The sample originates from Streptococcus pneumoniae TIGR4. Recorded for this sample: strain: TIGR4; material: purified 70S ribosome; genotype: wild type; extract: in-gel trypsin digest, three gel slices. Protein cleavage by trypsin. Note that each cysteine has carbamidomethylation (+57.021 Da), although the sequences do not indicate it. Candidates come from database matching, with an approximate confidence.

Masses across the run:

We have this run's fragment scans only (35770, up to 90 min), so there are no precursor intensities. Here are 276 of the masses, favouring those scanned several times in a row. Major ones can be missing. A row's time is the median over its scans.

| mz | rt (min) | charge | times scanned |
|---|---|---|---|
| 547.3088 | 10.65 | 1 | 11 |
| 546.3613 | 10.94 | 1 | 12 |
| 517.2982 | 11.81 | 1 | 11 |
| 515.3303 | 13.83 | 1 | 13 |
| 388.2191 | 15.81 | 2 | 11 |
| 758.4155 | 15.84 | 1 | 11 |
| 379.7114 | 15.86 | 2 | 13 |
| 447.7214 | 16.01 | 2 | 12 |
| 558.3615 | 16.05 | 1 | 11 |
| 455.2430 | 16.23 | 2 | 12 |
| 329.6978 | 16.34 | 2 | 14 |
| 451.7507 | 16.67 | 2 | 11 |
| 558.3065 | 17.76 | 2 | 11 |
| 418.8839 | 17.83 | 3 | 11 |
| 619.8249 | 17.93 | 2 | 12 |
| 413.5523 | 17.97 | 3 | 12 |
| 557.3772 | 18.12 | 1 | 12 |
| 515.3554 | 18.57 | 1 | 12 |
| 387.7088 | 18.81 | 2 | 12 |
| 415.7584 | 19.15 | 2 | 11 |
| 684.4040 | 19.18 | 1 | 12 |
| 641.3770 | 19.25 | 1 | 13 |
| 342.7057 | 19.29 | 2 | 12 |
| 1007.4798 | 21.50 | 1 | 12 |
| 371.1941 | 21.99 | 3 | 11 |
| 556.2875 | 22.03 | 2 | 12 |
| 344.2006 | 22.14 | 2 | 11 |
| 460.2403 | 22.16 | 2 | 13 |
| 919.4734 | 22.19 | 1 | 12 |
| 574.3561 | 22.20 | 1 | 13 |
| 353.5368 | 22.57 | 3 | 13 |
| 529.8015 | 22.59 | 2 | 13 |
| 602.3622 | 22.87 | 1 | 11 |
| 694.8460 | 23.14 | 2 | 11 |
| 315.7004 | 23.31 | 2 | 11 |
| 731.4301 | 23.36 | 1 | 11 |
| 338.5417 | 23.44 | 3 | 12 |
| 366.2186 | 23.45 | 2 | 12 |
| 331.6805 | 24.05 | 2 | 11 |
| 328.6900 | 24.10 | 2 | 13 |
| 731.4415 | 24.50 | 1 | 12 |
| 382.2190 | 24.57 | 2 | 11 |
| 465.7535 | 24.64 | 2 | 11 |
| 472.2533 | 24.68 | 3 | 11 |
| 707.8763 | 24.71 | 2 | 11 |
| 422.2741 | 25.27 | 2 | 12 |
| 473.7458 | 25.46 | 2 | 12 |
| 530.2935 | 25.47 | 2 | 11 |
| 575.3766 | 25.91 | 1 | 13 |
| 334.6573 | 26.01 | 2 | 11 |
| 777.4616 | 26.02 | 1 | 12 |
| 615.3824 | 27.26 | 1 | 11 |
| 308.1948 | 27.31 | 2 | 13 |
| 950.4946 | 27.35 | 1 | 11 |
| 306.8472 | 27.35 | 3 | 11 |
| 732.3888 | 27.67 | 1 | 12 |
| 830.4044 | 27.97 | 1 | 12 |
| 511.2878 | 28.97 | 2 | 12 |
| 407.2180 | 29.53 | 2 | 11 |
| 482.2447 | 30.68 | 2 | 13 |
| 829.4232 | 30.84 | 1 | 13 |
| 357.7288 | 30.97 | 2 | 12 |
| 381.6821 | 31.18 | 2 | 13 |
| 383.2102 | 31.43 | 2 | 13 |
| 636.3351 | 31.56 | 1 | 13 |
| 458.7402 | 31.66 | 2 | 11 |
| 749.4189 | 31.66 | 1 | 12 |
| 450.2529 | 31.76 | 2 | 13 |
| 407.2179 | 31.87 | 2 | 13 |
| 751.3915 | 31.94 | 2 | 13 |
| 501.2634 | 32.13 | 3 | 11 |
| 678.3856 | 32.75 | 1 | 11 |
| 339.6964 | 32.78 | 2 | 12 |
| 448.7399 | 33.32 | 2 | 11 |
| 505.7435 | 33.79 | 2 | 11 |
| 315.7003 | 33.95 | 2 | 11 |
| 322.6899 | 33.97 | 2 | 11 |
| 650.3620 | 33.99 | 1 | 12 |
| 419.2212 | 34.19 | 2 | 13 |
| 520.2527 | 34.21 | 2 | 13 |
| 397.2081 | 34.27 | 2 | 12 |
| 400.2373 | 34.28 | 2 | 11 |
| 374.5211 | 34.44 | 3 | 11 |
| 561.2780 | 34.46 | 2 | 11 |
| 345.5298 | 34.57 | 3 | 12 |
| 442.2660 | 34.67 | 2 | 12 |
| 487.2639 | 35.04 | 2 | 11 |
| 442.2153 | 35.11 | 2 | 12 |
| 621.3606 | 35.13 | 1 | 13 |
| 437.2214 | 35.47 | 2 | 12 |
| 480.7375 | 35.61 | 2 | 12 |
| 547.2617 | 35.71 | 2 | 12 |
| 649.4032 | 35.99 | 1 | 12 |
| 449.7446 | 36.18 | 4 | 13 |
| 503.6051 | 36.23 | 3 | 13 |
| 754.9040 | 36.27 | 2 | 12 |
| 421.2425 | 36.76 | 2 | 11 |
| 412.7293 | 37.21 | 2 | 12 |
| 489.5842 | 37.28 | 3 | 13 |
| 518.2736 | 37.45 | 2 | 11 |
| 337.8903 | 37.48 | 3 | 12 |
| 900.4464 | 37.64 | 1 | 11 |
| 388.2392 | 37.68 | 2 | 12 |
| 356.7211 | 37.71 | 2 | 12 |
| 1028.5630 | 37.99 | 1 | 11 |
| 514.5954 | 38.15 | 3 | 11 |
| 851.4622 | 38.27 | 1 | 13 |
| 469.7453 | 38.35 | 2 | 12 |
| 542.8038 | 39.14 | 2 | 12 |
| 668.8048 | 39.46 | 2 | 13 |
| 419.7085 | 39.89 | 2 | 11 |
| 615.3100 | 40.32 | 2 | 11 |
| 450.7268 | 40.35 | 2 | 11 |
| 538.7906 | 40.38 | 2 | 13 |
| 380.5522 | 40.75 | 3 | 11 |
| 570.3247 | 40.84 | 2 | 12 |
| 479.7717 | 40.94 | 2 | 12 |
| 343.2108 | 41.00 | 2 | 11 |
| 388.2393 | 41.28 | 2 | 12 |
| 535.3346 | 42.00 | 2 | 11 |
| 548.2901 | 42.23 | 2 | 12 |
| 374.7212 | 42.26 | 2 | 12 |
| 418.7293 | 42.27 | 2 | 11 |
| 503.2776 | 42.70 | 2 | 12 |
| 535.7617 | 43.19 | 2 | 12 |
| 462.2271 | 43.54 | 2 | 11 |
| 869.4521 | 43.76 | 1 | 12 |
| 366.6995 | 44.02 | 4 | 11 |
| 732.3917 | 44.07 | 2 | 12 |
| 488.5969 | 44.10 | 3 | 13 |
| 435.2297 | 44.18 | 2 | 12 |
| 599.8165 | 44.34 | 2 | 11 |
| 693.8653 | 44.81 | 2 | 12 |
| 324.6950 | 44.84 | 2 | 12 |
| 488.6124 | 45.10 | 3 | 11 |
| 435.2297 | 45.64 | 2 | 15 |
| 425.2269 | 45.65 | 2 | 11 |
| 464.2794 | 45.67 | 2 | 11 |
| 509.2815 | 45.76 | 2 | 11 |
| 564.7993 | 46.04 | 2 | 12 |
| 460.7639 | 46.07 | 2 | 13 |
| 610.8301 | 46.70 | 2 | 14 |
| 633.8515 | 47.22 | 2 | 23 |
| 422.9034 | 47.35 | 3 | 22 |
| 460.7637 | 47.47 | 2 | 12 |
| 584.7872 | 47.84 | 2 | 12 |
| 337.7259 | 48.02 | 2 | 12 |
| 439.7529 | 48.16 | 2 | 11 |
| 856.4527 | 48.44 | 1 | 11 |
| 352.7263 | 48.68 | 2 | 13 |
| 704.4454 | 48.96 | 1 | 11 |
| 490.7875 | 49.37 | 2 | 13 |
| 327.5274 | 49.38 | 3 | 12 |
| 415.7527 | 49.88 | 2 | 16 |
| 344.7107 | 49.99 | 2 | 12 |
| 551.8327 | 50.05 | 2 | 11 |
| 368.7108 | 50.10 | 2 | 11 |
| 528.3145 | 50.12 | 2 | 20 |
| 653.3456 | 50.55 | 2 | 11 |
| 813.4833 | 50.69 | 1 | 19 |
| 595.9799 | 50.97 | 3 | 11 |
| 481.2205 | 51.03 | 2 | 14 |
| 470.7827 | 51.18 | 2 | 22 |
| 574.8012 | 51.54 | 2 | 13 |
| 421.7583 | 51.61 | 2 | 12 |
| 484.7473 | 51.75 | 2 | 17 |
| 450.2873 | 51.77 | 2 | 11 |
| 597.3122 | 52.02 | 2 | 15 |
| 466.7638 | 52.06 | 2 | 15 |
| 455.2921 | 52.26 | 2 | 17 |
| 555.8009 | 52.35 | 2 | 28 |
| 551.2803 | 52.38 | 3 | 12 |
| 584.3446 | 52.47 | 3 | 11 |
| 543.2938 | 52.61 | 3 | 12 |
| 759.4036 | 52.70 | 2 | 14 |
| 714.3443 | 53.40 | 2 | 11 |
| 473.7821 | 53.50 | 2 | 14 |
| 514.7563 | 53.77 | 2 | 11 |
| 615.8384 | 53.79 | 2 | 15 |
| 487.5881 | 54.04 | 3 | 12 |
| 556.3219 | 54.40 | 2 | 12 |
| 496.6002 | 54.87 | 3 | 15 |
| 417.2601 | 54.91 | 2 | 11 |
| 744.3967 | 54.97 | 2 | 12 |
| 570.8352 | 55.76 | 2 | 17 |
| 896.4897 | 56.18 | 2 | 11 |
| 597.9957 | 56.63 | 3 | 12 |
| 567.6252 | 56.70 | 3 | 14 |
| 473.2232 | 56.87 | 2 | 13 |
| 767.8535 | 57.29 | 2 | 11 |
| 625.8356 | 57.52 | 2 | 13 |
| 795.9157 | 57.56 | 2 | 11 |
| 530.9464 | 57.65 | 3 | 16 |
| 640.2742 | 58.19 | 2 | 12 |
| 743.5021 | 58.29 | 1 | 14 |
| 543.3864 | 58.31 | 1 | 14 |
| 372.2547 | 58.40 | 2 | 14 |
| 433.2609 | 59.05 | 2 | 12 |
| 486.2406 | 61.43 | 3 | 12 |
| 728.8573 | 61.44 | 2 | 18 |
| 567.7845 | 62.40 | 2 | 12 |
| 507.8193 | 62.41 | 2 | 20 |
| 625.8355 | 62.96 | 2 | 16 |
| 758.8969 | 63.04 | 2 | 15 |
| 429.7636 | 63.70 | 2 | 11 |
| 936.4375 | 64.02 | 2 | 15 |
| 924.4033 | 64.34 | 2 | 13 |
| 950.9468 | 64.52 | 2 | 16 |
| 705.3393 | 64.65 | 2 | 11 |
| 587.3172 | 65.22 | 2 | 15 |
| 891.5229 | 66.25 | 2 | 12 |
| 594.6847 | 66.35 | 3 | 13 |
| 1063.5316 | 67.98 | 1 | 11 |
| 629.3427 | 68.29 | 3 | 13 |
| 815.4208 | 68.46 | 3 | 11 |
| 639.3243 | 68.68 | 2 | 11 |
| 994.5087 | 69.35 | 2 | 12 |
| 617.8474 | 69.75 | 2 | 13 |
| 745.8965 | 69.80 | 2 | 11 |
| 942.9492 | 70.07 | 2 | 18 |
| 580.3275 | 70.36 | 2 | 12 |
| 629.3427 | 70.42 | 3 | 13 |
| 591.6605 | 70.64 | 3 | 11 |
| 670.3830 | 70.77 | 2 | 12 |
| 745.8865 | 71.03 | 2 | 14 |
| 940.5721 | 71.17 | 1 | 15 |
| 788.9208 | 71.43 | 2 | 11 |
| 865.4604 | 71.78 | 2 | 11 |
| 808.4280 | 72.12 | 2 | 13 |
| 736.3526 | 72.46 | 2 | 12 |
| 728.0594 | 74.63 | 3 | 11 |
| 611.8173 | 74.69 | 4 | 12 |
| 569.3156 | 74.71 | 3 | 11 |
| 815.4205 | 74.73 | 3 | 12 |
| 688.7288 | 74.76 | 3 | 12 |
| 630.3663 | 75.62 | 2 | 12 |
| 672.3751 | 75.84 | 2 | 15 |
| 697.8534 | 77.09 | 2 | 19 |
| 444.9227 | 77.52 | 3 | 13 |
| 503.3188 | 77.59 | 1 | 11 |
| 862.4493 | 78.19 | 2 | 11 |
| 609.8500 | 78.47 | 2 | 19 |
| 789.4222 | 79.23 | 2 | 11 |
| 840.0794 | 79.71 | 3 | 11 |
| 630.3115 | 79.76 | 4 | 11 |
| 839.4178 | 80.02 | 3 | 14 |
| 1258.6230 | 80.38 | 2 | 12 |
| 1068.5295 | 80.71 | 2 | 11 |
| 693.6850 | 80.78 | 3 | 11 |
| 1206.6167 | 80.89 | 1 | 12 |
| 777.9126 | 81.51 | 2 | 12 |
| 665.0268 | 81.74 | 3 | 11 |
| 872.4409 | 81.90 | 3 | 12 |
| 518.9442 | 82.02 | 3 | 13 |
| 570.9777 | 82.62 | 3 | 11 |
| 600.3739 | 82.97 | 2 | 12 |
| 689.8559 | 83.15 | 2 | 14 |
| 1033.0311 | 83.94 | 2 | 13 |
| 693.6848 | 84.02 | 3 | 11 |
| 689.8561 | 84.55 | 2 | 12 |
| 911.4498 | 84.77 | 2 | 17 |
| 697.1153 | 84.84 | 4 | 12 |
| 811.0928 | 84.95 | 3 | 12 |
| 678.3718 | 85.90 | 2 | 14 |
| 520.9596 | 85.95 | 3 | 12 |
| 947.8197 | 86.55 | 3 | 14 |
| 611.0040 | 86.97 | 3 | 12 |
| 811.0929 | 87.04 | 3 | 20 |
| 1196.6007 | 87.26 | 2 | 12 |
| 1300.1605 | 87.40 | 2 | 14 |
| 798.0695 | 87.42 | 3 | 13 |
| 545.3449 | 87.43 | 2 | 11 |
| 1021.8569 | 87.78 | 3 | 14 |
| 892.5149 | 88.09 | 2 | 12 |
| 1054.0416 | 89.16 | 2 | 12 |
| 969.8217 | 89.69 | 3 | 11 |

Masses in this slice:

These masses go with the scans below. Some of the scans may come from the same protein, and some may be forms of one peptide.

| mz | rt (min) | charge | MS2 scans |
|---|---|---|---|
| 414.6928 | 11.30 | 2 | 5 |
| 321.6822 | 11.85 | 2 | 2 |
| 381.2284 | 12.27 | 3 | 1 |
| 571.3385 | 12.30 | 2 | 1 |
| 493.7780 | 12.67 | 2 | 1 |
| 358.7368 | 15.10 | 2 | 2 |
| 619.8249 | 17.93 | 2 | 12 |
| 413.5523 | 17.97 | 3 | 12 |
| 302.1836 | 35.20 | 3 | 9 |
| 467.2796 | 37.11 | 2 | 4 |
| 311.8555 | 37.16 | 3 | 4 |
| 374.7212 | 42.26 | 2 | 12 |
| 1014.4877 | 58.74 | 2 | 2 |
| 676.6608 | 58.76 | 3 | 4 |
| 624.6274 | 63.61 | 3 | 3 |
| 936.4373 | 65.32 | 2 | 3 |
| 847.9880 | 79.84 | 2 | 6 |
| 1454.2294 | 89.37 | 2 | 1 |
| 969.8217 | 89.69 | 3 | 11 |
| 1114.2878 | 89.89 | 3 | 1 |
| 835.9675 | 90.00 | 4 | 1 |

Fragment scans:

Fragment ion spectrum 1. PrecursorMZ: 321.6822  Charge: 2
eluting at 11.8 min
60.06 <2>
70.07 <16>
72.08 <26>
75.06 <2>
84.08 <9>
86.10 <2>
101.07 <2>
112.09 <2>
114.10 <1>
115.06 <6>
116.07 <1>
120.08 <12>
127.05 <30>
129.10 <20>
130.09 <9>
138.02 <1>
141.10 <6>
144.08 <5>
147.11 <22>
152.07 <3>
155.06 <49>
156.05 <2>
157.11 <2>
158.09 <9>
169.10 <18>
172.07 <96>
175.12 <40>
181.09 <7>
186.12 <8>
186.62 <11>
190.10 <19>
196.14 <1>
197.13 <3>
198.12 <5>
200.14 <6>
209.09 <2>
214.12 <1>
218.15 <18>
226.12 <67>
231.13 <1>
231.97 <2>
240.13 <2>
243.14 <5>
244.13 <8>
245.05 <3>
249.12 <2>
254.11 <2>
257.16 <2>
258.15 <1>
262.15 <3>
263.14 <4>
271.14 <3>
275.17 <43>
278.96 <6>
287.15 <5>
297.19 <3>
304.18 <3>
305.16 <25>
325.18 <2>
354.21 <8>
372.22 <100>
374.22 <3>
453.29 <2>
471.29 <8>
ID: GNVPGAK - 0.70
Identified fragments: 147.11 y1, 218.15 y2, 275.17 y3, 372.22 y4, 186.62 y4 2+, 471.29 y5, 172.07 b2, 271.14 b3, 130.09 y1-NH3, 200.14 y2-H2O, 257.16 y3-H2O, 258.15 y3-NH3, 354.21 y4-H2O, 254.11 b3-NH3, 144.08 a2, 243.14 a3, 186.12 int(NV-CO), 197.13 int(VP), 214.12 int(NV), 226.12 int(PGA), 70.07 immonium P, 72.08 immonium V

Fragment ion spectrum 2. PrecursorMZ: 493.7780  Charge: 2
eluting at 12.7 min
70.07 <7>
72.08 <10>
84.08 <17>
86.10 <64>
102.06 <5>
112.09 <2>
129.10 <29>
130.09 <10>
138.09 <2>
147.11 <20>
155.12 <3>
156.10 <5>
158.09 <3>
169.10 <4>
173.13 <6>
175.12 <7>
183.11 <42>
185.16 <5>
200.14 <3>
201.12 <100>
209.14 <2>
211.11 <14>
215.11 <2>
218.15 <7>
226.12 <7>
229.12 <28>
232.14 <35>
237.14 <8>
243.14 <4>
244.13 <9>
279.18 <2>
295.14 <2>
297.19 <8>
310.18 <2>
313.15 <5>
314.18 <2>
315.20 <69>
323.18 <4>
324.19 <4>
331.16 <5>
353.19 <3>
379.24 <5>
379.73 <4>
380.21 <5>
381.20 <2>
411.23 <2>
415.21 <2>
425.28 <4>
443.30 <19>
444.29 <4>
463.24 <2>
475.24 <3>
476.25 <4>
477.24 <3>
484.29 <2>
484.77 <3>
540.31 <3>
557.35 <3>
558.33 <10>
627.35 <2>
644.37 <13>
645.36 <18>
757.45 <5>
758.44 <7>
ID: EVLSN(+0.98)KPAK - 0.99
Identified fragments: 147.11 y1, 218.15 y2, 315.20 y3, 443.30 y4, 558.33 y5, 645.36 y6, 323.18 y6 2+, 758.44 y7, 379.73 y7 2+, 229.12 b2, 129.10 y1-H2O, 130.09 y1-NH3, 200.14 y2-H2O, 297.19 y3-H2O, 627.35 y6-H2O, 314.18 y6-H2O 2+, 211.11 b2-H2O, 324.19 b3-H2O, 102.06 a1, 201.12 a2, 484.77 p-H2O 2+, 169.10 int(PA), 244.13 int(N(+0.98)K), 313.15 int(SN(+0.98)K-H2O), 331.16 int(SN(+0.98)K), 70.07 immonium P, 72.08 immonium V, 86.10 immonium L/I

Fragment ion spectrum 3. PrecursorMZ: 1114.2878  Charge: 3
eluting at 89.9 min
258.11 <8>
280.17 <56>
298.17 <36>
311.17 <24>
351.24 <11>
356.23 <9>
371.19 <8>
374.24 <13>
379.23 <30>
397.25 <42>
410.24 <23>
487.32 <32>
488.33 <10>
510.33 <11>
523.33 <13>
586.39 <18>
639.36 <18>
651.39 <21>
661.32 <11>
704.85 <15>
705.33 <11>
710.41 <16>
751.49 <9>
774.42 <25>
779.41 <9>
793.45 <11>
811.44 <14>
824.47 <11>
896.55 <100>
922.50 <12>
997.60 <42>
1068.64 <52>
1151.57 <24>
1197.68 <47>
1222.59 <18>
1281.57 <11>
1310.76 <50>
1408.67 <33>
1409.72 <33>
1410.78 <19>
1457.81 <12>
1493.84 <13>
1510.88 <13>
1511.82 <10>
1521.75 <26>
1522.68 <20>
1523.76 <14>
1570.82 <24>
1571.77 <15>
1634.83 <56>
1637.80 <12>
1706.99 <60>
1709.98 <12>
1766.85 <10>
ID: KVGM(+15.99)TQIFTEAGELIPVTVIEATPNVVLQVK - 0.99
Identified fragments: 374.24 y3, 487.32 y4, 586.39 y5, 896.55 y8, 997.60 y9, 1068.64 y10, 1197.68 y11, 1310.76 y12, 1510.88 y14, 1706.99 y16, 661.32 b6, 774.42 b7, 1151.57 b10, 1222.59 b11, 1408.67 b13, 704.85 b13 2+, 1521.75 b14, 1634.83 b15, 1493.84 y14-NH3, 280.17 int(PVT-H2O), 298.17 int(PVT), 311.17 int(PNV), 371.19 int(AGEL), 397.25 int(PVTV), 410.24 int(PNVV), 510.33 int(PVTVI)

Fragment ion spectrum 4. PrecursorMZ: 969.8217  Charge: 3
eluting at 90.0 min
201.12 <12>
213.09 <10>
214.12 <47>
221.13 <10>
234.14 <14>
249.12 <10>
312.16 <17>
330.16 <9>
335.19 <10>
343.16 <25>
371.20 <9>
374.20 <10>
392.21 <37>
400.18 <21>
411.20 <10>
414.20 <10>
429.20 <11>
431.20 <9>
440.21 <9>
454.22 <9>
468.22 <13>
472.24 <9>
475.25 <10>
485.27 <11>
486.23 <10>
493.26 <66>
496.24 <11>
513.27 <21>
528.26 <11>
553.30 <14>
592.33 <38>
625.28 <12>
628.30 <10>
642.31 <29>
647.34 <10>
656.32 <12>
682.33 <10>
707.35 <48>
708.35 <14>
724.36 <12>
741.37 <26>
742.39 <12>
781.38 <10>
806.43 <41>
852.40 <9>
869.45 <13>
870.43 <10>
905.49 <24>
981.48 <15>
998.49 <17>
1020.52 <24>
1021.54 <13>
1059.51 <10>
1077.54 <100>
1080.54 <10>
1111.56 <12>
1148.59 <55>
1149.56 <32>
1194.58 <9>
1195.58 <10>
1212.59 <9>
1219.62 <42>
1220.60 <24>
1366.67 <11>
ID: NVEGLEVGAEITVETFAAGDVVDVTGTSK - 0.99
Identified fragments: 234.14 y2, 335.19 y3, 392.21 y4, 493.26 y5, 592.33 y6, 707.35 y7, 806.43 y8, 905.49 y9, 1020.52 y10, 1077.54 y11, 1148.59 y12, 1219.62 y13, 1366.67 y14, 214.12 b2, 343.16 b3, 400.18 b4, 513.27 b5, 642.31 b6, 741.37 b7, 869.45 b9, 998.49 b10, 1111.56 b11, 1212.59 b12, 374.20 y4-H2O, 475.25 y5-H2O, 1059.51 y11-H2O, 496.24 b5-NH3, 625.28 b6-NH3, 724.36 b7-NH3, 781.38 b8-NH3, 852.40 b9-NH3, 1194.58 b12-H2O, 1195.58 b12-NH3, 485.27 a5, 201.12 int(TV), 221.13 int(TF-CO), 249.12 int(TF), 312.16 int(TVE-H2O), 330.16 int(TVE), 429.20 int(EGLE)

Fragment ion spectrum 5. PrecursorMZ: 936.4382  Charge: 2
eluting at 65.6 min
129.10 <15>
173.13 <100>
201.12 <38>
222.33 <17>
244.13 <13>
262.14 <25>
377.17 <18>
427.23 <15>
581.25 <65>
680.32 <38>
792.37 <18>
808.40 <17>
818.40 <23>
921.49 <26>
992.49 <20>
ID: TVETDGYNAIQVGFDDK - 0.90
Identified fragments: 262.14 y2, 377.17 y3, 581.25 y5, 680.32 y6, 992.49 y9, 201.12 b2, 129.10 y1-H2O, 244.13 y2-H2O, 173.13 a2, 427.23 int(NAIQ)

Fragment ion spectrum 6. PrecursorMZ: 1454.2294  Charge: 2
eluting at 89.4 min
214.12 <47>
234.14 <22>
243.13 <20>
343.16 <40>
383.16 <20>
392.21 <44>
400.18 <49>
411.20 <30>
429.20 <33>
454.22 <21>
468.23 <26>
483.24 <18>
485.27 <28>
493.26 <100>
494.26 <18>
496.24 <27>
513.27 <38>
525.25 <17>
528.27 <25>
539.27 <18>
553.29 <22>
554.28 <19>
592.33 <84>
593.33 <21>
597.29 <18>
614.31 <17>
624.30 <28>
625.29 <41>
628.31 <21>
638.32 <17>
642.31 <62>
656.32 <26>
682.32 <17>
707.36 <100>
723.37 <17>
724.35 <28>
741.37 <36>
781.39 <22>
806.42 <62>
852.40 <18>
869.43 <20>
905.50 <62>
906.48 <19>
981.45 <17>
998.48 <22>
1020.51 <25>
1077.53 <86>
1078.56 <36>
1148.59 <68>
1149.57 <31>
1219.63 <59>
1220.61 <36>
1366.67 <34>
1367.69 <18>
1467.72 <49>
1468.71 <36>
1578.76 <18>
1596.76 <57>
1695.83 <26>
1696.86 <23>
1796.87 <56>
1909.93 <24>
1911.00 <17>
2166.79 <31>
Same neutral mass as scan 4, in a different charge state. Recurring here: scan 4's y7, y8, y9, y10, y11, y12, y13 and y14.
ID: NVEGLEVGAEITVETFAAGDVVDVTGTSK - 0.99
Identified fragments: 234.14 y2, 392.21 y4, 493.26 y5, 592.33 y6, 707.36 y7, 806.42 y8, 905.50 y9, 1020.51 y10, 1077.53 y11, 1148.59 y12, 1219.63 y13, 1366.67 y14, 1467.72 y15, 1596.76 y16, 1695.83 y17, 1796.87 y18, 214.12 b2, 343.16 b3, 400.18 b4, 513.27 b5, 642.31 b6, 741.37 b7, 869.43 b9, 998.48 b10, 1578.76 y16-H2O, 383.16 b4-NH3, 496.24 b5-NH3, 624.30 b6-H2O, 625.29 b6-NH3, 723.37 b7-H2O, 724.35 b7-NH3, 781.39 b8-NH3, 852.40 b9-NH3, 981.45 b10-NH3, 429.20 int(EGLE)

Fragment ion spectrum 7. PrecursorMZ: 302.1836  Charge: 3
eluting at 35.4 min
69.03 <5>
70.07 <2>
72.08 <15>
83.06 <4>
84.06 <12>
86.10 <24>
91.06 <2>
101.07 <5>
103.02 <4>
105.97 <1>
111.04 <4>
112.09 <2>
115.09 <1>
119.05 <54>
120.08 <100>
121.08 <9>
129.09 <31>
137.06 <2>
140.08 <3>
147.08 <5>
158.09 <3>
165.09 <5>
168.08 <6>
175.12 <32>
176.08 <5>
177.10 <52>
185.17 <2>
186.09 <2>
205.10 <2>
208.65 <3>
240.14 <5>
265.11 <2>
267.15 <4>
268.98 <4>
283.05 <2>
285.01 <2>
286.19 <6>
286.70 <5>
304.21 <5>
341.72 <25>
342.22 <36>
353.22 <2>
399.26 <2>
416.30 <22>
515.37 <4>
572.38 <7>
ID: GFQGVIKR - 0.99
Identified fragments: 175.12 y1, 416.30 y3, 208.65 y3 2+, 515.37 y4, 572.38 y5, 286.70 y5 2+, 205.10 b2, 158.09 y1-NH3, 286.19 y2-NH3, 342.22 y6-NH3 2+, 177.10 a2, 186.09 int(QG), 72.08 immonium V, 86.10 immonium L/I, 101.07 immonium Q, 112.09 immonium R-NH3, 120.08 immonium F, 121.08 immonium F isotope

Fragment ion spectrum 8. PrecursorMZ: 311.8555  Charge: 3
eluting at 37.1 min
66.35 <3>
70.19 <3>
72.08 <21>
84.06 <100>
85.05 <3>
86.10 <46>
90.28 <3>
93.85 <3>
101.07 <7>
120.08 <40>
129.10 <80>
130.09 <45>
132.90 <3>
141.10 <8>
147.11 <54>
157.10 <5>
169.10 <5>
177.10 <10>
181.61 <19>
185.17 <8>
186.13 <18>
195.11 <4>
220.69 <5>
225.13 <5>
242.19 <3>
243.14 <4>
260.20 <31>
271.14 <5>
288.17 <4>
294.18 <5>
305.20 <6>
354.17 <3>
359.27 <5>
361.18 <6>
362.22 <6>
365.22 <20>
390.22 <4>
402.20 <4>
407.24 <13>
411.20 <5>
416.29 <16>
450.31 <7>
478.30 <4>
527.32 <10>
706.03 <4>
ID: GKGFQGVIK - 0.99
Identified fragments: 147.11 y1, 260.20 y2, 359.27 y3, 416.29 y4, 186.13 b2, 243.14 b3, 390.22 b4, 130.09 y1-NH3, 242.19 y2-H2O, 527.32 y5-NH3, 169.10 b2-NH3, 225.13 b3-H2O, 362.22 a4, 157.10 int(GV), 72.08 immonium V, 86.10 immonium L/I, 101.07 immonium Q, 120.08 immonium F

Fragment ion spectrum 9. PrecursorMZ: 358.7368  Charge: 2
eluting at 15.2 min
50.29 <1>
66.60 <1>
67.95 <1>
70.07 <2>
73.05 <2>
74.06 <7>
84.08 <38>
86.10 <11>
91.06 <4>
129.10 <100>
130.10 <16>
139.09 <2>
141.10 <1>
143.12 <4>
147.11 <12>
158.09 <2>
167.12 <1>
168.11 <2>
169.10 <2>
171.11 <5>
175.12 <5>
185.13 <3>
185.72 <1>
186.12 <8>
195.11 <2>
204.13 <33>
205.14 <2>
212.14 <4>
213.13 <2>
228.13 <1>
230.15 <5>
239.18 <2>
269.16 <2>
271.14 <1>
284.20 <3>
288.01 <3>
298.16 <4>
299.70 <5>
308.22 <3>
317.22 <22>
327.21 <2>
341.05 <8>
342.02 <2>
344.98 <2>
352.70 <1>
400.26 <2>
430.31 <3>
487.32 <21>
ID: TKGILGK - 0.95
Identified fragments: 147.11 y1, 204.13 y2, 317.22 y3, 430.31 y4, 487.32 y5, 308.22 y6 2+, 230.15 b2, 400.26 b4, 129.10 y1-H2O, 186.12 y2-H2O, 299.70 y6-NH3 2+, 212.14 b2-H2O, 213.13 b2-NH3, 269.16 b3-H2O, 74.06 a1, 284.20 int(GIL), 86.10 immonium L/I

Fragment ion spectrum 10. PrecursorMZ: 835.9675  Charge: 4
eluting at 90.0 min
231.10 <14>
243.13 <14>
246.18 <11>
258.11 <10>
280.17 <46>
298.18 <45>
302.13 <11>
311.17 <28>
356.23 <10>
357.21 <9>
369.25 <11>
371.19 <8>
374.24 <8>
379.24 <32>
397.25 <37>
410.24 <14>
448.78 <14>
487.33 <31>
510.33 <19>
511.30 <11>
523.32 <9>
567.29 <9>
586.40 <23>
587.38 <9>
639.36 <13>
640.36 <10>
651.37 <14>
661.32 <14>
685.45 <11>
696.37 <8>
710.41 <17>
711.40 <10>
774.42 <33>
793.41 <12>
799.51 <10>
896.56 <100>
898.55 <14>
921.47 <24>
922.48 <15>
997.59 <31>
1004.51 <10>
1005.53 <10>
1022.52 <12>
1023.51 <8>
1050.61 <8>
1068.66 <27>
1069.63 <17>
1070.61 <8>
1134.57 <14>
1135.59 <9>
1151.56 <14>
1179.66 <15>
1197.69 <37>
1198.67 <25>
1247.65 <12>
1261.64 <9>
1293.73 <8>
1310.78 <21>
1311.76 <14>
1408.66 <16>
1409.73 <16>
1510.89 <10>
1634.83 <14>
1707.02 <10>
The same neutral mass as scan 3, in a different charge state and at about the same time. The peaks in common include that scan's y4, y5, y8, y9, y11, y12, y14 and y16.
ID: KVGM(+15.99)TQIFTEAGELIPVTVIEATPNVVLQVK - 0.99
Identified fragments: 246.18 y2, 374.24 y3, 487.33 y4, 586.40 y5, 799.51 y7, 896.56 y8, 448.78 y8 2+, 997.59 y9, 1197.69 y11, 1310.78 y12, 1510.89 y14, 1707.02 y16, 661.32 b6, 774.42 b7, 921.47 b8, 1022.52 b9, 1151.56 b10, 1408.66 b13, 1634.83 b15, 356.23 y3-H2O, 357.21 y3-NH3, 1050.61 y10-H2O, 1179.66 y11-H2O, 1293.73 y12-NH3, 1004.51 b9-H2O, 1005.53 b9-NH3, 1134.57 b10-NH3, 567.29 b10-H2O 2+, 1261.64 b12-H2O, 243.13 int(EL), 258.11 int(EAG), 280.17 int(PVT-H2O), 298.18 int(PVT), 302.13 int(TEA), 311.17 int(PNV), 371.19 int(AGEL), 410.24 int(PNVV), 510.33 int(PVTVI), 523.32 int(PNVVL), 639.36 int(PVTVIE)

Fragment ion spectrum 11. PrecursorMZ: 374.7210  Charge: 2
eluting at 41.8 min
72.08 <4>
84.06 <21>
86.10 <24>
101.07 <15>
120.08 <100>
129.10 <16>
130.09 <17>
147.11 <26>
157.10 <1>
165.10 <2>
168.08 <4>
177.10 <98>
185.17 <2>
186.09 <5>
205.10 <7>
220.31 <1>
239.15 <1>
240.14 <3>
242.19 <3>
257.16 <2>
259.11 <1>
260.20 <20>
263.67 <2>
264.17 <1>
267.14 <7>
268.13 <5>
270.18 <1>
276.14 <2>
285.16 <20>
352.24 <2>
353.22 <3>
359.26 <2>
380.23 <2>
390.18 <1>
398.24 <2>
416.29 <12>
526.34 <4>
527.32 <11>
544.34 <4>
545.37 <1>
Relative to scan 7, this peptide measures about 156.10 Da lighter. Recurring here: that scan's b2. Shifted by that mass: scan 7's y3 to 260.20 (y2 here), y4 to 359.26 (y3 here), y5 to 416.29 (y4 here).
ID: GFQGVIK - 0.99
Identified fragments: 147.11 y1, 260.20 y2, 359.26 y3, 416.29 y4, 544.34 y5, 205.10 b2, 390.18 b4, 129.10 y1-H2O, 130.09 y1-NH3, 242.19 y2-H2O, 527.32 y5-NH3, 177.10 a2, 186.09 int(QG), 270.18 int(GVI), 276.14 int(FQ), 285.16 int(QGV), 398.24 int(QGVI), 72.08 immonium V, 86.10 immonium L/I, 120.08 immonium F

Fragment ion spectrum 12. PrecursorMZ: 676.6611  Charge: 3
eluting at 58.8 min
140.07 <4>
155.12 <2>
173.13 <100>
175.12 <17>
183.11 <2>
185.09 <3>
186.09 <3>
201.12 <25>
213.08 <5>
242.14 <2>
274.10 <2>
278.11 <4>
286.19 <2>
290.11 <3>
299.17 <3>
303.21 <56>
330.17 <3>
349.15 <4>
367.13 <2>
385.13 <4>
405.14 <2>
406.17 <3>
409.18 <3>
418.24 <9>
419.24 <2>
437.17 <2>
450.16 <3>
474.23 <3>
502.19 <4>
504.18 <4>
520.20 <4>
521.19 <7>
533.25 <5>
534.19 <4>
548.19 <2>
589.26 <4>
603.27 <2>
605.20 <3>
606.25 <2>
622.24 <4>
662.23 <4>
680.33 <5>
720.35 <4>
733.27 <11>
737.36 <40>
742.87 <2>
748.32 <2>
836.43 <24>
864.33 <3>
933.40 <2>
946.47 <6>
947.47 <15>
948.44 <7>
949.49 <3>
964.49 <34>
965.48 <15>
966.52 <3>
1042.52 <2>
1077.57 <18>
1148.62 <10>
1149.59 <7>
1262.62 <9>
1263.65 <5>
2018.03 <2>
Relative to scan 5, this peptide measures about 156.10 Da heavier. The peaks in common include that scan's b2. Moved by the same mass: that scan's y2 to 418.24 (y3 here), y5 to 737.36 (y6 here), y6 to 836.43 (y7 here).
ID: TVETDGYNAIQVGFDDKR - 0.99
Identified fragments: 175.12 y1, 303.21 y2, 418.24 y3, 680.33 y5, 737.36 y6, 836.43 y7, 964.49 y8, 1077.57 y9, 1148.62 y10, 201.12 b2, 330.17 b3, 603.27 b6, 286.19 y2-NH3, 946.47 y8-H2O, 947.47 y8-NH3, 474.23 y8-NH3 2+, 183.11 b2-H2O, 748.32 b7-H2O, 933.40 b9-H2O, 173.13 a2, 186.09 int(NA), 278.11 int(YN), 299.17 int(NAI), 349.15 int(YNA)

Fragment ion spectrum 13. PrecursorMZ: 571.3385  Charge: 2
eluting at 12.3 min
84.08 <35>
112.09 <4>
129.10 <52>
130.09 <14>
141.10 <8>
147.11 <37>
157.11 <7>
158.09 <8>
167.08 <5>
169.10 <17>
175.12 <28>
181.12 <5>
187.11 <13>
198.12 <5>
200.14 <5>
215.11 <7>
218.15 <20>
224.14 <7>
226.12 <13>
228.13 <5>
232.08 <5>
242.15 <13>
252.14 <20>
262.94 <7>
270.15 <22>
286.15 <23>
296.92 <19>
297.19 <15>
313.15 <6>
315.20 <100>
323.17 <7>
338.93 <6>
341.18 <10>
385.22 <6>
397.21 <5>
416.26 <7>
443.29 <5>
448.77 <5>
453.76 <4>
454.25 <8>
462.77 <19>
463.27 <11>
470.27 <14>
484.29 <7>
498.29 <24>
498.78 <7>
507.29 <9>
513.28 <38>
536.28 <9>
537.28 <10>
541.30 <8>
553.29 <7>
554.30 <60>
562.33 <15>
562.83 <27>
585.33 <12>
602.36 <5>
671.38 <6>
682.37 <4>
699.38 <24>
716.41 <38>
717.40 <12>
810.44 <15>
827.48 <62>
Relative to scan 2, the neutral mass is about 155.12 Da heavier. The peaks in common include scan 2's y1, y2, y3 and y4.
ID: REVLSNKPAK - 0.99
Identified fragments: 147.11 y1, 218.15 y2, 315.20 y3, 443.29 y4, 286.15 b2, 385.22 b3, 585.33 b5, 699.38 b6, 827.48 b7, 462.77 b8 2+, 498.29 b9 2+, 129.10 y1-H2O, 200.14 y2-H2O, 297.19 y3-H2O, 484.29 y9-H2O 2+, 341.18 b6-H2O 2+, 810.44 b7-NH3, 453.76 b8-H2O 2+, 454.25 b8-NH3 2+, 671.38 a6, 562.33 p-H2O 2+, 562.83 p-NH3 2+, 141.10 int(PA-CO), 169.10 int(PA), 84.08 immonium K-NH3, 112.09 immonium R-NH3

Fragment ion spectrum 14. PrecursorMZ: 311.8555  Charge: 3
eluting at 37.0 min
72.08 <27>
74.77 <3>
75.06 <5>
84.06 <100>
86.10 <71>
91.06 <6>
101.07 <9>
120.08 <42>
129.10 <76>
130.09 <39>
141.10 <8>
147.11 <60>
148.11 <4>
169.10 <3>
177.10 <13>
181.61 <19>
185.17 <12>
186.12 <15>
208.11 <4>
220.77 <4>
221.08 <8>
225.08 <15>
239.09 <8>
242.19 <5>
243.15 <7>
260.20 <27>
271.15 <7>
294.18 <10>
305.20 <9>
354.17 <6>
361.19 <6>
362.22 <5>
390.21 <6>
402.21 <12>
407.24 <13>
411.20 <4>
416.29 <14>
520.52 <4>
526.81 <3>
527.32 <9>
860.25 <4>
The same precursor as scan 8 and at about the same time. Recurring here: that scan's b2, b3, b4, y1, y2 and y4.
ID: GKGFQGVIK - 0.99
Identified fragments: 147.11 y1, 260.20 y2, 416.29 y4, 186.12 b2, 243.15 b3, 390.21 b4, 130.09 y1-NH3, 242.19 y2-H2O, 527.32 y5-NH3, 169.10 b2-NH3, 362.22 a4, 72.08 immonium V, 86.10 immonium L/I, 101.07 immonium Q, 120.08 immonium F

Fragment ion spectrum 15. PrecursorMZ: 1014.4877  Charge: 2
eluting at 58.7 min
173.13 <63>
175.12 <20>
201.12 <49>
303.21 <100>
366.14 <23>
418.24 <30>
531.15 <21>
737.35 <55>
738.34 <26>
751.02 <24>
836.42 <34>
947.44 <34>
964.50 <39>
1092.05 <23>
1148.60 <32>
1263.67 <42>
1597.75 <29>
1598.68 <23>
Same neutral mass as scan 12, at another charge and at about the same time. The peaks in common include scan 12's b2, y1, y2, y3, y6, y7 and y10.
ID: TVETDGYNAIQVGFDDKR - 0.99
Identified fragments: 175.12 y1, 303.21 y2, 418.24 y3, 737.35 y6, 836.42 y7, 1148.60 y10, 1597.75 y14, 201.12 b2, 173.13 a2

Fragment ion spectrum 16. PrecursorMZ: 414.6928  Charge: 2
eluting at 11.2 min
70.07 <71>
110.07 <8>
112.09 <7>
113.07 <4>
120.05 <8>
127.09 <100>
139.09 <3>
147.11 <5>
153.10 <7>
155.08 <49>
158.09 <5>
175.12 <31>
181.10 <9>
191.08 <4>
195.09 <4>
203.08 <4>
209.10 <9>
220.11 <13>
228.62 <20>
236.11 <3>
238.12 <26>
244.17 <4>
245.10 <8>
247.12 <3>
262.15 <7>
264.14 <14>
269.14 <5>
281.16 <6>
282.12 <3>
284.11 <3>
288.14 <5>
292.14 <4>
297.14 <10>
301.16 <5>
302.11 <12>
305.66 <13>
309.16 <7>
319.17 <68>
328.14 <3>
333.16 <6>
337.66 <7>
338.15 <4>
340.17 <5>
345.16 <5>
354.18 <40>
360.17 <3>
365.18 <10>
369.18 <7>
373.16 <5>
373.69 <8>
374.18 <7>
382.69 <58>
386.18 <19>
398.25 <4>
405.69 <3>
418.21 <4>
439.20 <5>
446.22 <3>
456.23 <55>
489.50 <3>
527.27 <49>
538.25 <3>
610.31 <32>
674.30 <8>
ID: GPM(+15.99)AHGSR - 0.99
Identified fragments: 175.12 y1, 262.15 y2, 319.17 y3, 456.23 y4, 228.62 y4 2+, 527.27 y5, 264.14 y5 2+, 674.30 y6, 337.66 y6 2+, 386.18 y7 2+, 155.08 b2, 302.11 b3, 373.16 b4, 158.09 y1-NH3, 301.16 y3-H2O, 439.20 y4-NH3, 220.11 y4-NH3 2+, 610.31 y6-CH4SO, 305.66 y6-CH4SO 2+, 354.18 y7-CH4SO 2+, 238.12 b3-CH4SO, 309.16 b4-CH4SO, 127.09 a2, 345.16 a4, 382.69 p-CH4SO 2+, 405.69 p-H2O 2+, 195.09 int(HG), 209.10 int(AH), 245.10 int(PM(+15.99)), 70.07 immonium P, 110.07 immonium H, 112.09 immonium R-NH3

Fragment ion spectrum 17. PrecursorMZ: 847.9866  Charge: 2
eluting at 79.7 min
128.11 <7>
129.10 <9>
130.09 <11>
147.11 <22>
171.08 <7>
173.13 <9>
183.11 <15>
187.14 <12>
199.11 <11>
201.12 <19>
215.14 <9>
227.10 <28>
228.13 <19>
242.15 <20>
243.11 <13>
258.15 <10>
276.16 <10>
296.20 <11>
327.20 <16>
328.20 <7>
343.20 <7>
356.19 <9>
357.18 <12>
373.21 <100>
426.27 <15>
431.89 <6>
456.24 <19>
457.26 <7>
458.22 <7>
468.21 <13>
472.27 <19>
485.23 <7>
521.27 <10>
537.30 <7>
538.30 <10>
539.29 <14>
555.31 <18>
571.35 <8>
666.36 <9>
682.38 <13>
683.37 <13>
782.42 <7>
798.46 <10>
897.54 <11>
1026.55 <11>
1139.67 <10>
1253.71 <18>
ID: VTIQNLEVVQVVPEK - 0.99
Identified fragments: 147.11 y1, 276.16 y2, 373.21 y3, 472.27 y4, 571.35 y5, 798.46 y7, 897.54 y8, 1139.67 y10, 1253.71 y11, 201.12 b2, 129.10 y1-H2O, 130.09 y1-NH3, 258.15 y2-H2O, 682.38 y6-NH3, 183.11 b2-H2O, 296.20 b3-H2O, 538.30 b5-H2O, 539.29 b5-NH3, 173.13 a2, 187.14 int(TI-CO), 199.11 int(PE-CO), 215.14 int(TI), 227.10 int(PE), 228.13 int(NL), 242.15 int(IQ), 243.11 int(QN), 327.20 int(VVQ), 343.20 int(TIQ), 426.27 int(VVQV), 456.24 int(NLEV)

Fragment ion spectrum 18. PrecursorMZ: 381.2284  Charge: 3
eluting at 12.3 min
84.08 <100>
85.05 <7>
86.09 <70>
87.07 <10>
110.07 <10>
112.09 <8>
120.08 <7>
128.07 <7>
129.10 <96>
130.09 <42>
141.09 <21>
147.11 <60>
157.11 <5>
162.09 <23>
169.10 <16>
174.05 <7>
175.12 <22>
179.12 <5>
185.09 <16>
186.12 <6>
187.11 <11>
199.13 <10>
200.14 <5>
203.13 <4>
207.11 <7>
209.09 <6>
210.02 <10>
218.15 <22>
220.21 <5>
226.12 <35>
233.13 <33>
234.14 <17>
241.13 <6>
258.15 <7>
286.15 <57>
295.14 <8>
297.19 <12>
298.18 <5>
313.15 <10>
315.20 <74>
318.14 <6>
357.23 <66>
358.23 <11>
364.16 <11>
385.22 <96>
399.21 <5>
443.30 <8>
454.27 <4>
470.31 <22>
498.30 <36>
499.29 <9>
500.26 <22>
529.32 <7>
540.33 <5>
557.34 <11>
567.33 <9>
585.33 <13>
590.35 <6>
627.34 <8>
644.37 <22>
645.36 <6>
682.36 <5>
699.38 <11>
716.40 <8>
The same neutral mass as scan 13, at another charge and at about the same time. Shared peaks include that scan's b2, b3, b5, b6, y1, y2, y3 and y4.
ID: REVLSNKPAK - 0.99
Identified fragments: 147.11 y1, 218.15 y2, 315.20 y3, 443.30 y4, 557.34 y5, 644.37 y6, 286.15 b2, 385.22 b3, 498.30 b4, 585.33 b5, 699.38 b6, 129.10 y1-H2O, 200.14 y2-H2O, 297.19 y3-H2O, 298.18 y3-NH3, 627.34 y6-NH3, 567.33 b5-H2O, 682.36 b6-NH3, 258.15 a2, 357.23 a3, 470.31 a4, 169.10 int(PA), 84.08 immonium K-NH3, 86.09 immonium L/I, 112.09 immonium R-NH3

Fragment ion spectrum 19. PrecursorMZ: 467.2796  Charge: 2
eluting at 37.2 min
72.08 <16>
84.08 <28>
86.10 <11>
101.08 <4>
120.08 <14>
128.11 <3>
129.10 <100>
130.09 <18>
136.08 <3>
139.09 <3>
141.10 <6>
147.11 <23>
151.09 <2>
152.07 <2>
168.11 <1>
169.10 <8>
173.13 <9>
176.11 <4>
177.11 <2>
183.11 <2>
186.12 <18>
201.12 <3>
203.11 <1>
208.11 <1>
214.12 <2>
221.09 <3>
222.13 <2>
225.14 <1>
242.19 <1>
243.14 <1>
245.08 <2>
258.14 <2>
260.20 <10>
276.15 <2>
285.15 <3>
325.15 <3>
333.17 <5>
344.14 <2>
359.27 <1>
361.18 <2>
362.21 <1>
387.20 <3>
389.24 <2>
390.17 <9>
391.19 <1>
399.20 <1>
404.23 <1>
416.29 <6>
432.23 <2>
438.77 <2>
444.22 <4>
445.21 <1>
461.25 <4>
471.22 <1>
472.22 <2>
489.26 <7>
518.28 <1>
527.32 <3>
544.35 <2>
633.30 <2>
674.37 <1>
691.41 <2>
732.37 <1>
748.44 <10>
Same neutral mass as scan 8, in a different charge state and at about the same time. Shared peaks include that scan's b3, y1, y2, y3 and y4.
ID: GKGFQGVIK - 0.99
Identified fragments: 147.11 y1, 260.20 y2, 359.27 y3, 416.29 y4, 544.35 y5, 691.41 y6, 748.44 y7, 438.77 y8 2+, 243.14 b3, 518.28 b5, 674.37 b7, 129.10 y1-H2O, 242.19 y2-H2O, 527.32 y5-NH3, 168.11 b2-H2O, 169.10 b2-NH3, 225.14 b3-H2O, 432.23 int(FQGV), 461.25 int(KGFQ), 72.08 immonium V, 84.08 immonium K-NH3, 86.10 immonium L/I, 120.08 immonium F

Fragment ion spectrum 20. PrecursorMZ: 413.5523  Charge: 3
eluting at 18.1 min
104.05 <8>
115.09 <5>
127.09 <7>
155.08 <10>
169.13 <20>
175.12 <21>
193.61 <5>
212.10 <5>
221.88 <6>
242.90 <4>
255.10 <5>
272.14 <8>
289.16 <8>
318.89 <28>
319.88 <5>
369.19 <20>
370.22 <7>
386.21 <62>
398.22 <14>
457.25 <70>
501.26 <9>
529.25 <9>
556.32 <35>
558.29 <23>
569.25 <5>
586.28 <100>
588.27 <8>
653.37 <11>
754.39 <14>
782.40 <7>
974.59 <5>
ID: RPGSMGPVAPNR - 0.99
Identified fragments: 175.12 y1, 289.16 y2, 386.21 y3, 193.61 y3 2+, 457.25 y4, 556.32 y5, 653.37 y6, 398.22 b4, 529.25 b5, 586.28 b6, 782.40 b8, 272.14 y2-NH3, 369.19 y3-NH3, 569.25 b6-NH3, 370.22 a4, 501.26 a5, 127.09 int(PG-CO), 155.08 int(PG), 212.10 int(PN), 104.05 immonium M

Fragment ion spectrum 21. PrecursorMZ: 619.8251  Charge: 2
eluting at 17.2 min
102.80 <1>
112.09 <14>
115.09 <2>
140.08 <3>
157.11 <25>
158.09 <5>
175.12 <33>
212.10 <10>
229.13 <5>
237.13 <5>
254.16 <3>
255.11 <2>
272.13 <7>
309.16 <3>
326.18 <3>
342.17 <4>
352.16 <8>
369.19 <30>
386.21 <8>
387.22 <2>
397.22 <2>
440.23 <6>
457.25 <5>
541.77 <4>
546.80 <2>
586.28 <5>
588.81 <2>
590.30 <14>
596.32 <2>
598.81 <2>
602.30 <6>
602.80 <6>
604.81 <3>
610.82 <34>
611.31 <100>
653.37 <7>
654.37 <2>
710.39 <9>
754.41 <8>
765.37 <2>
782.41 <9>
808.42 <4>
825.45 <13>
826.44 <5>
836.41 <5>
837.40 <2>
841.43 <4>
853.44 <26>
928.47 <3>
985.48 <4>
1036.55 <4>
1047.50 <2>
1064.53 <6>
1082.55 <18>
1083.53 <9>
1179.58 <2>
The same neutral mass as scan 20, in a different charge state. The peaks in common include scan 20's b6, y1, y3, y4 and y6.
ID: RPGSMGPVAPNR - 0.99
Identified fragments: 175.12 y1, 386.21 y3, 457.25 y4, 653.37 y6, 710.39 y7, 841.43 y8, 928.47 y9, 985.48 y10, 1082.55 y11, 541.77 y11 2+, 254.16 b2, 586.28 b6, 342.17 b7 2+, 853.44 b9, 1064.53 b11, 157.11 y1-H2O, 158.09 y1-NH3, 272.13 y2-NH3, 369.19 y3-NH3, 440.23 y4-NH3, 237.13 b2-NH3, 765.37 b8-NH3, 836.41 b9-NH3, 1047.50 b11-NH3, 610.82 p-H2O 2+, 611.31 p-NH3 2+, 212.10 int(PN), 112.09 immonium R-NH3

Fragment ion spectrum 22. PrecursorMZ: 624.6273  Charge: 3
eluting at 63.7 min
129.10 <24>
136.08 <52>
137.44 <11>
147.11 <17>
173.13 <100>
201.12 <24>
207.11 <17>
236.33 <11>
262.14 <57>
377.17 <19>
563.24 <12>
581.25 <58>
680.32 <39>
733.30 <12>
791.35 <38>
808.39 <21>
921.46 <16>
Same neutral mass as scan 5, at another charge, but 2 min earlier. Recurring here: scan 5's b2, y2, y3, y5 and y6.
ID: TVETDGYNAIQVGFDDK - 0.99
Identified fragments: 147.11 y1, 262.14 y2, 377.17 y3, 581.25 y5, 680.32 y6, 808.39 y7, 921.46 y8, 201.12 b2, 129.10 y1-H2O, 563.24 y5-H2O, 791.35 y7-NH3, 173.13 a2, 136.08 immonium Y

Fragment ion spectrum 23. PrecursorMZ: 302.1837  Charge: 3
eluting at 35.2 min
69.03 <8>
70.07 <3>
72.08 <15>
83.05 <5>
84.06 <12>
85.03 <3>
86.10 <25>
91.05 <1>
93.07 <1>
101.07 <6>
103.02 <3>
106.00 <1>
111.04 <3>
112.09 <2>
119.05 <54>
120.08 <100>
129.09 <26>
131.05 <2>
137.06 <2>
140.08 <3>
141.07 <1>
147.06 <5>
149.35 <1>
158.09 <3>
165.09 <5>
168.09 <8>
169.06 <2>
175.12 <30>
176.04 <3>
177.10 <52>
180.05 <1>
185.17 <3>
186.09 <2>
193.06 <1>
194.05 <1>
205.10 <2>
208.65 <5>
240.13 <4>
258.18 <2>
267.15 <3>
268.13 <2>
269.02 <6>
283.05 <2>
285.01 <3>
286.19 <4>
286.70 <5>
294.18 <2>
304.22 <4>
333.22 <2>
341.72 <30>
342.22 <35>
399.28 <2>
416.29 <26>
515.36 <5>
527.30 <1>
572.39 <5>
The same precursor as scan 7 and at about the same time. Recurring here: scan 7's b2, y1, y3, y3 2+, y4, y5 and y5 2+.
ID: GFQGVIKR - 0.99
Identified fragments: 175.12 y1, 416.29 y3, 208.65 y3 2+, 515.36 y4, 572.39 y5, 286.70 y5 2+, 205.10 b2, 158.09 y1-NH3, 286.19 y2-NH3, 399.28 y3-NH3, 342.22 y6-NH3 2+, 177.10 a2, 186.09 int(QG), 72.08 immonium V, 86.10 immonium L/I, 101.07 immonium Q, 112.09 immonium R-NH3, 120.08 immonium F

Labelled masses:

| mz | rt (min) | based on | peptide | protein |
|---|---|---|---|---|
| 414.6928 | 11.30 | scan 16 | GPM(+15.99)AHGSR | rplC |
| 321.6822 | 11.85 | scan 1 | GNVPGAK (uncertain) | rplC, if the peptide is right |
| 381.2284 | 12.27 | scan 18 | REVLSNKPAK | rplC |
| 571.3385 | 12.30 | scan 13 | REVLSNKPAK | rplC |
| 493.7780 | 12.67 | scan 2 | EVLSN(+0.98)KPAK | rplC |
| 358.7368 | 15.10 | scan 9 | TKGILGK | rplC |
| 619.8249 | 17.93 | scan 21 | RPGSMGPVAPNR | rplC |
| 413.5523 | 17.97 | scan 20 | RPGSMGPVAPNR | rplC |
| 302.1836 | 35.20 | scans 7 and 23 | GFQGVIKR | rplC |
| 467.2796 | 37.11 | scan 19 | GKGFQGVIK | rplC |
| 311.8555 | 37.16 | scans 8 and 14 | GKGFQGVIK | rplC |
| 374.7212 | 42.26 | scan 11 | GFQGVIK | rplC |
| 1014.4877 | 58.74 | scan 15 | TVETDGYNAIQVGFDDKR | rplC |
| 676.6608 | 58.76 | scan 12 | TVETDGYNAIQVGFDDKR | rplC |
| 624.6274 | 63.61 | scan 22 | TVETDGYNAIQVGFDDK | rplC |
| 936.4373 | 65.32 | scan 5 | TVETDGYNAIQVGFDDK | rplC |
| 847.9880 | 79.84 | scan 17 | VTIQNLEVVQVVPEK | rplC |
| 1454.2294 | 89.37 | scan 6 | NVEGLEVGAEITVETFAAGDVVDVTGTSK | rplC |
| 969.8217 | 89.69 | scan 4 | NVEGLEVGAEITVETFAAGDVVDVTGTSK | rplC |
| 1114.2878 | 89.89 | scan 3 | KVGM(+15.99)TQIFTEAGELIPVTVIEATPNVVLQVK | rplC |
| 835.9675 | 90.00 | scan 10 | KVGM(+15.99)TQIFTEAGELIPVTVIEATPNVVLQVK | rplC |

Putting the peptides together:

- Scans 2, 3, 4, 5, 6, 7, 8, 9, 10, 11, 12, 13, 14, 15, 16, 17, 18, 19, 20, 21, 22 and 23: 13 peptides of Large ribosomal subunit protein uL3 (rplC, Q97SV5). These scans cover residues 2-66, 85-123, 129-136, 140-151 and 167-181 of its 208 residues. Scan 1 may belong here too.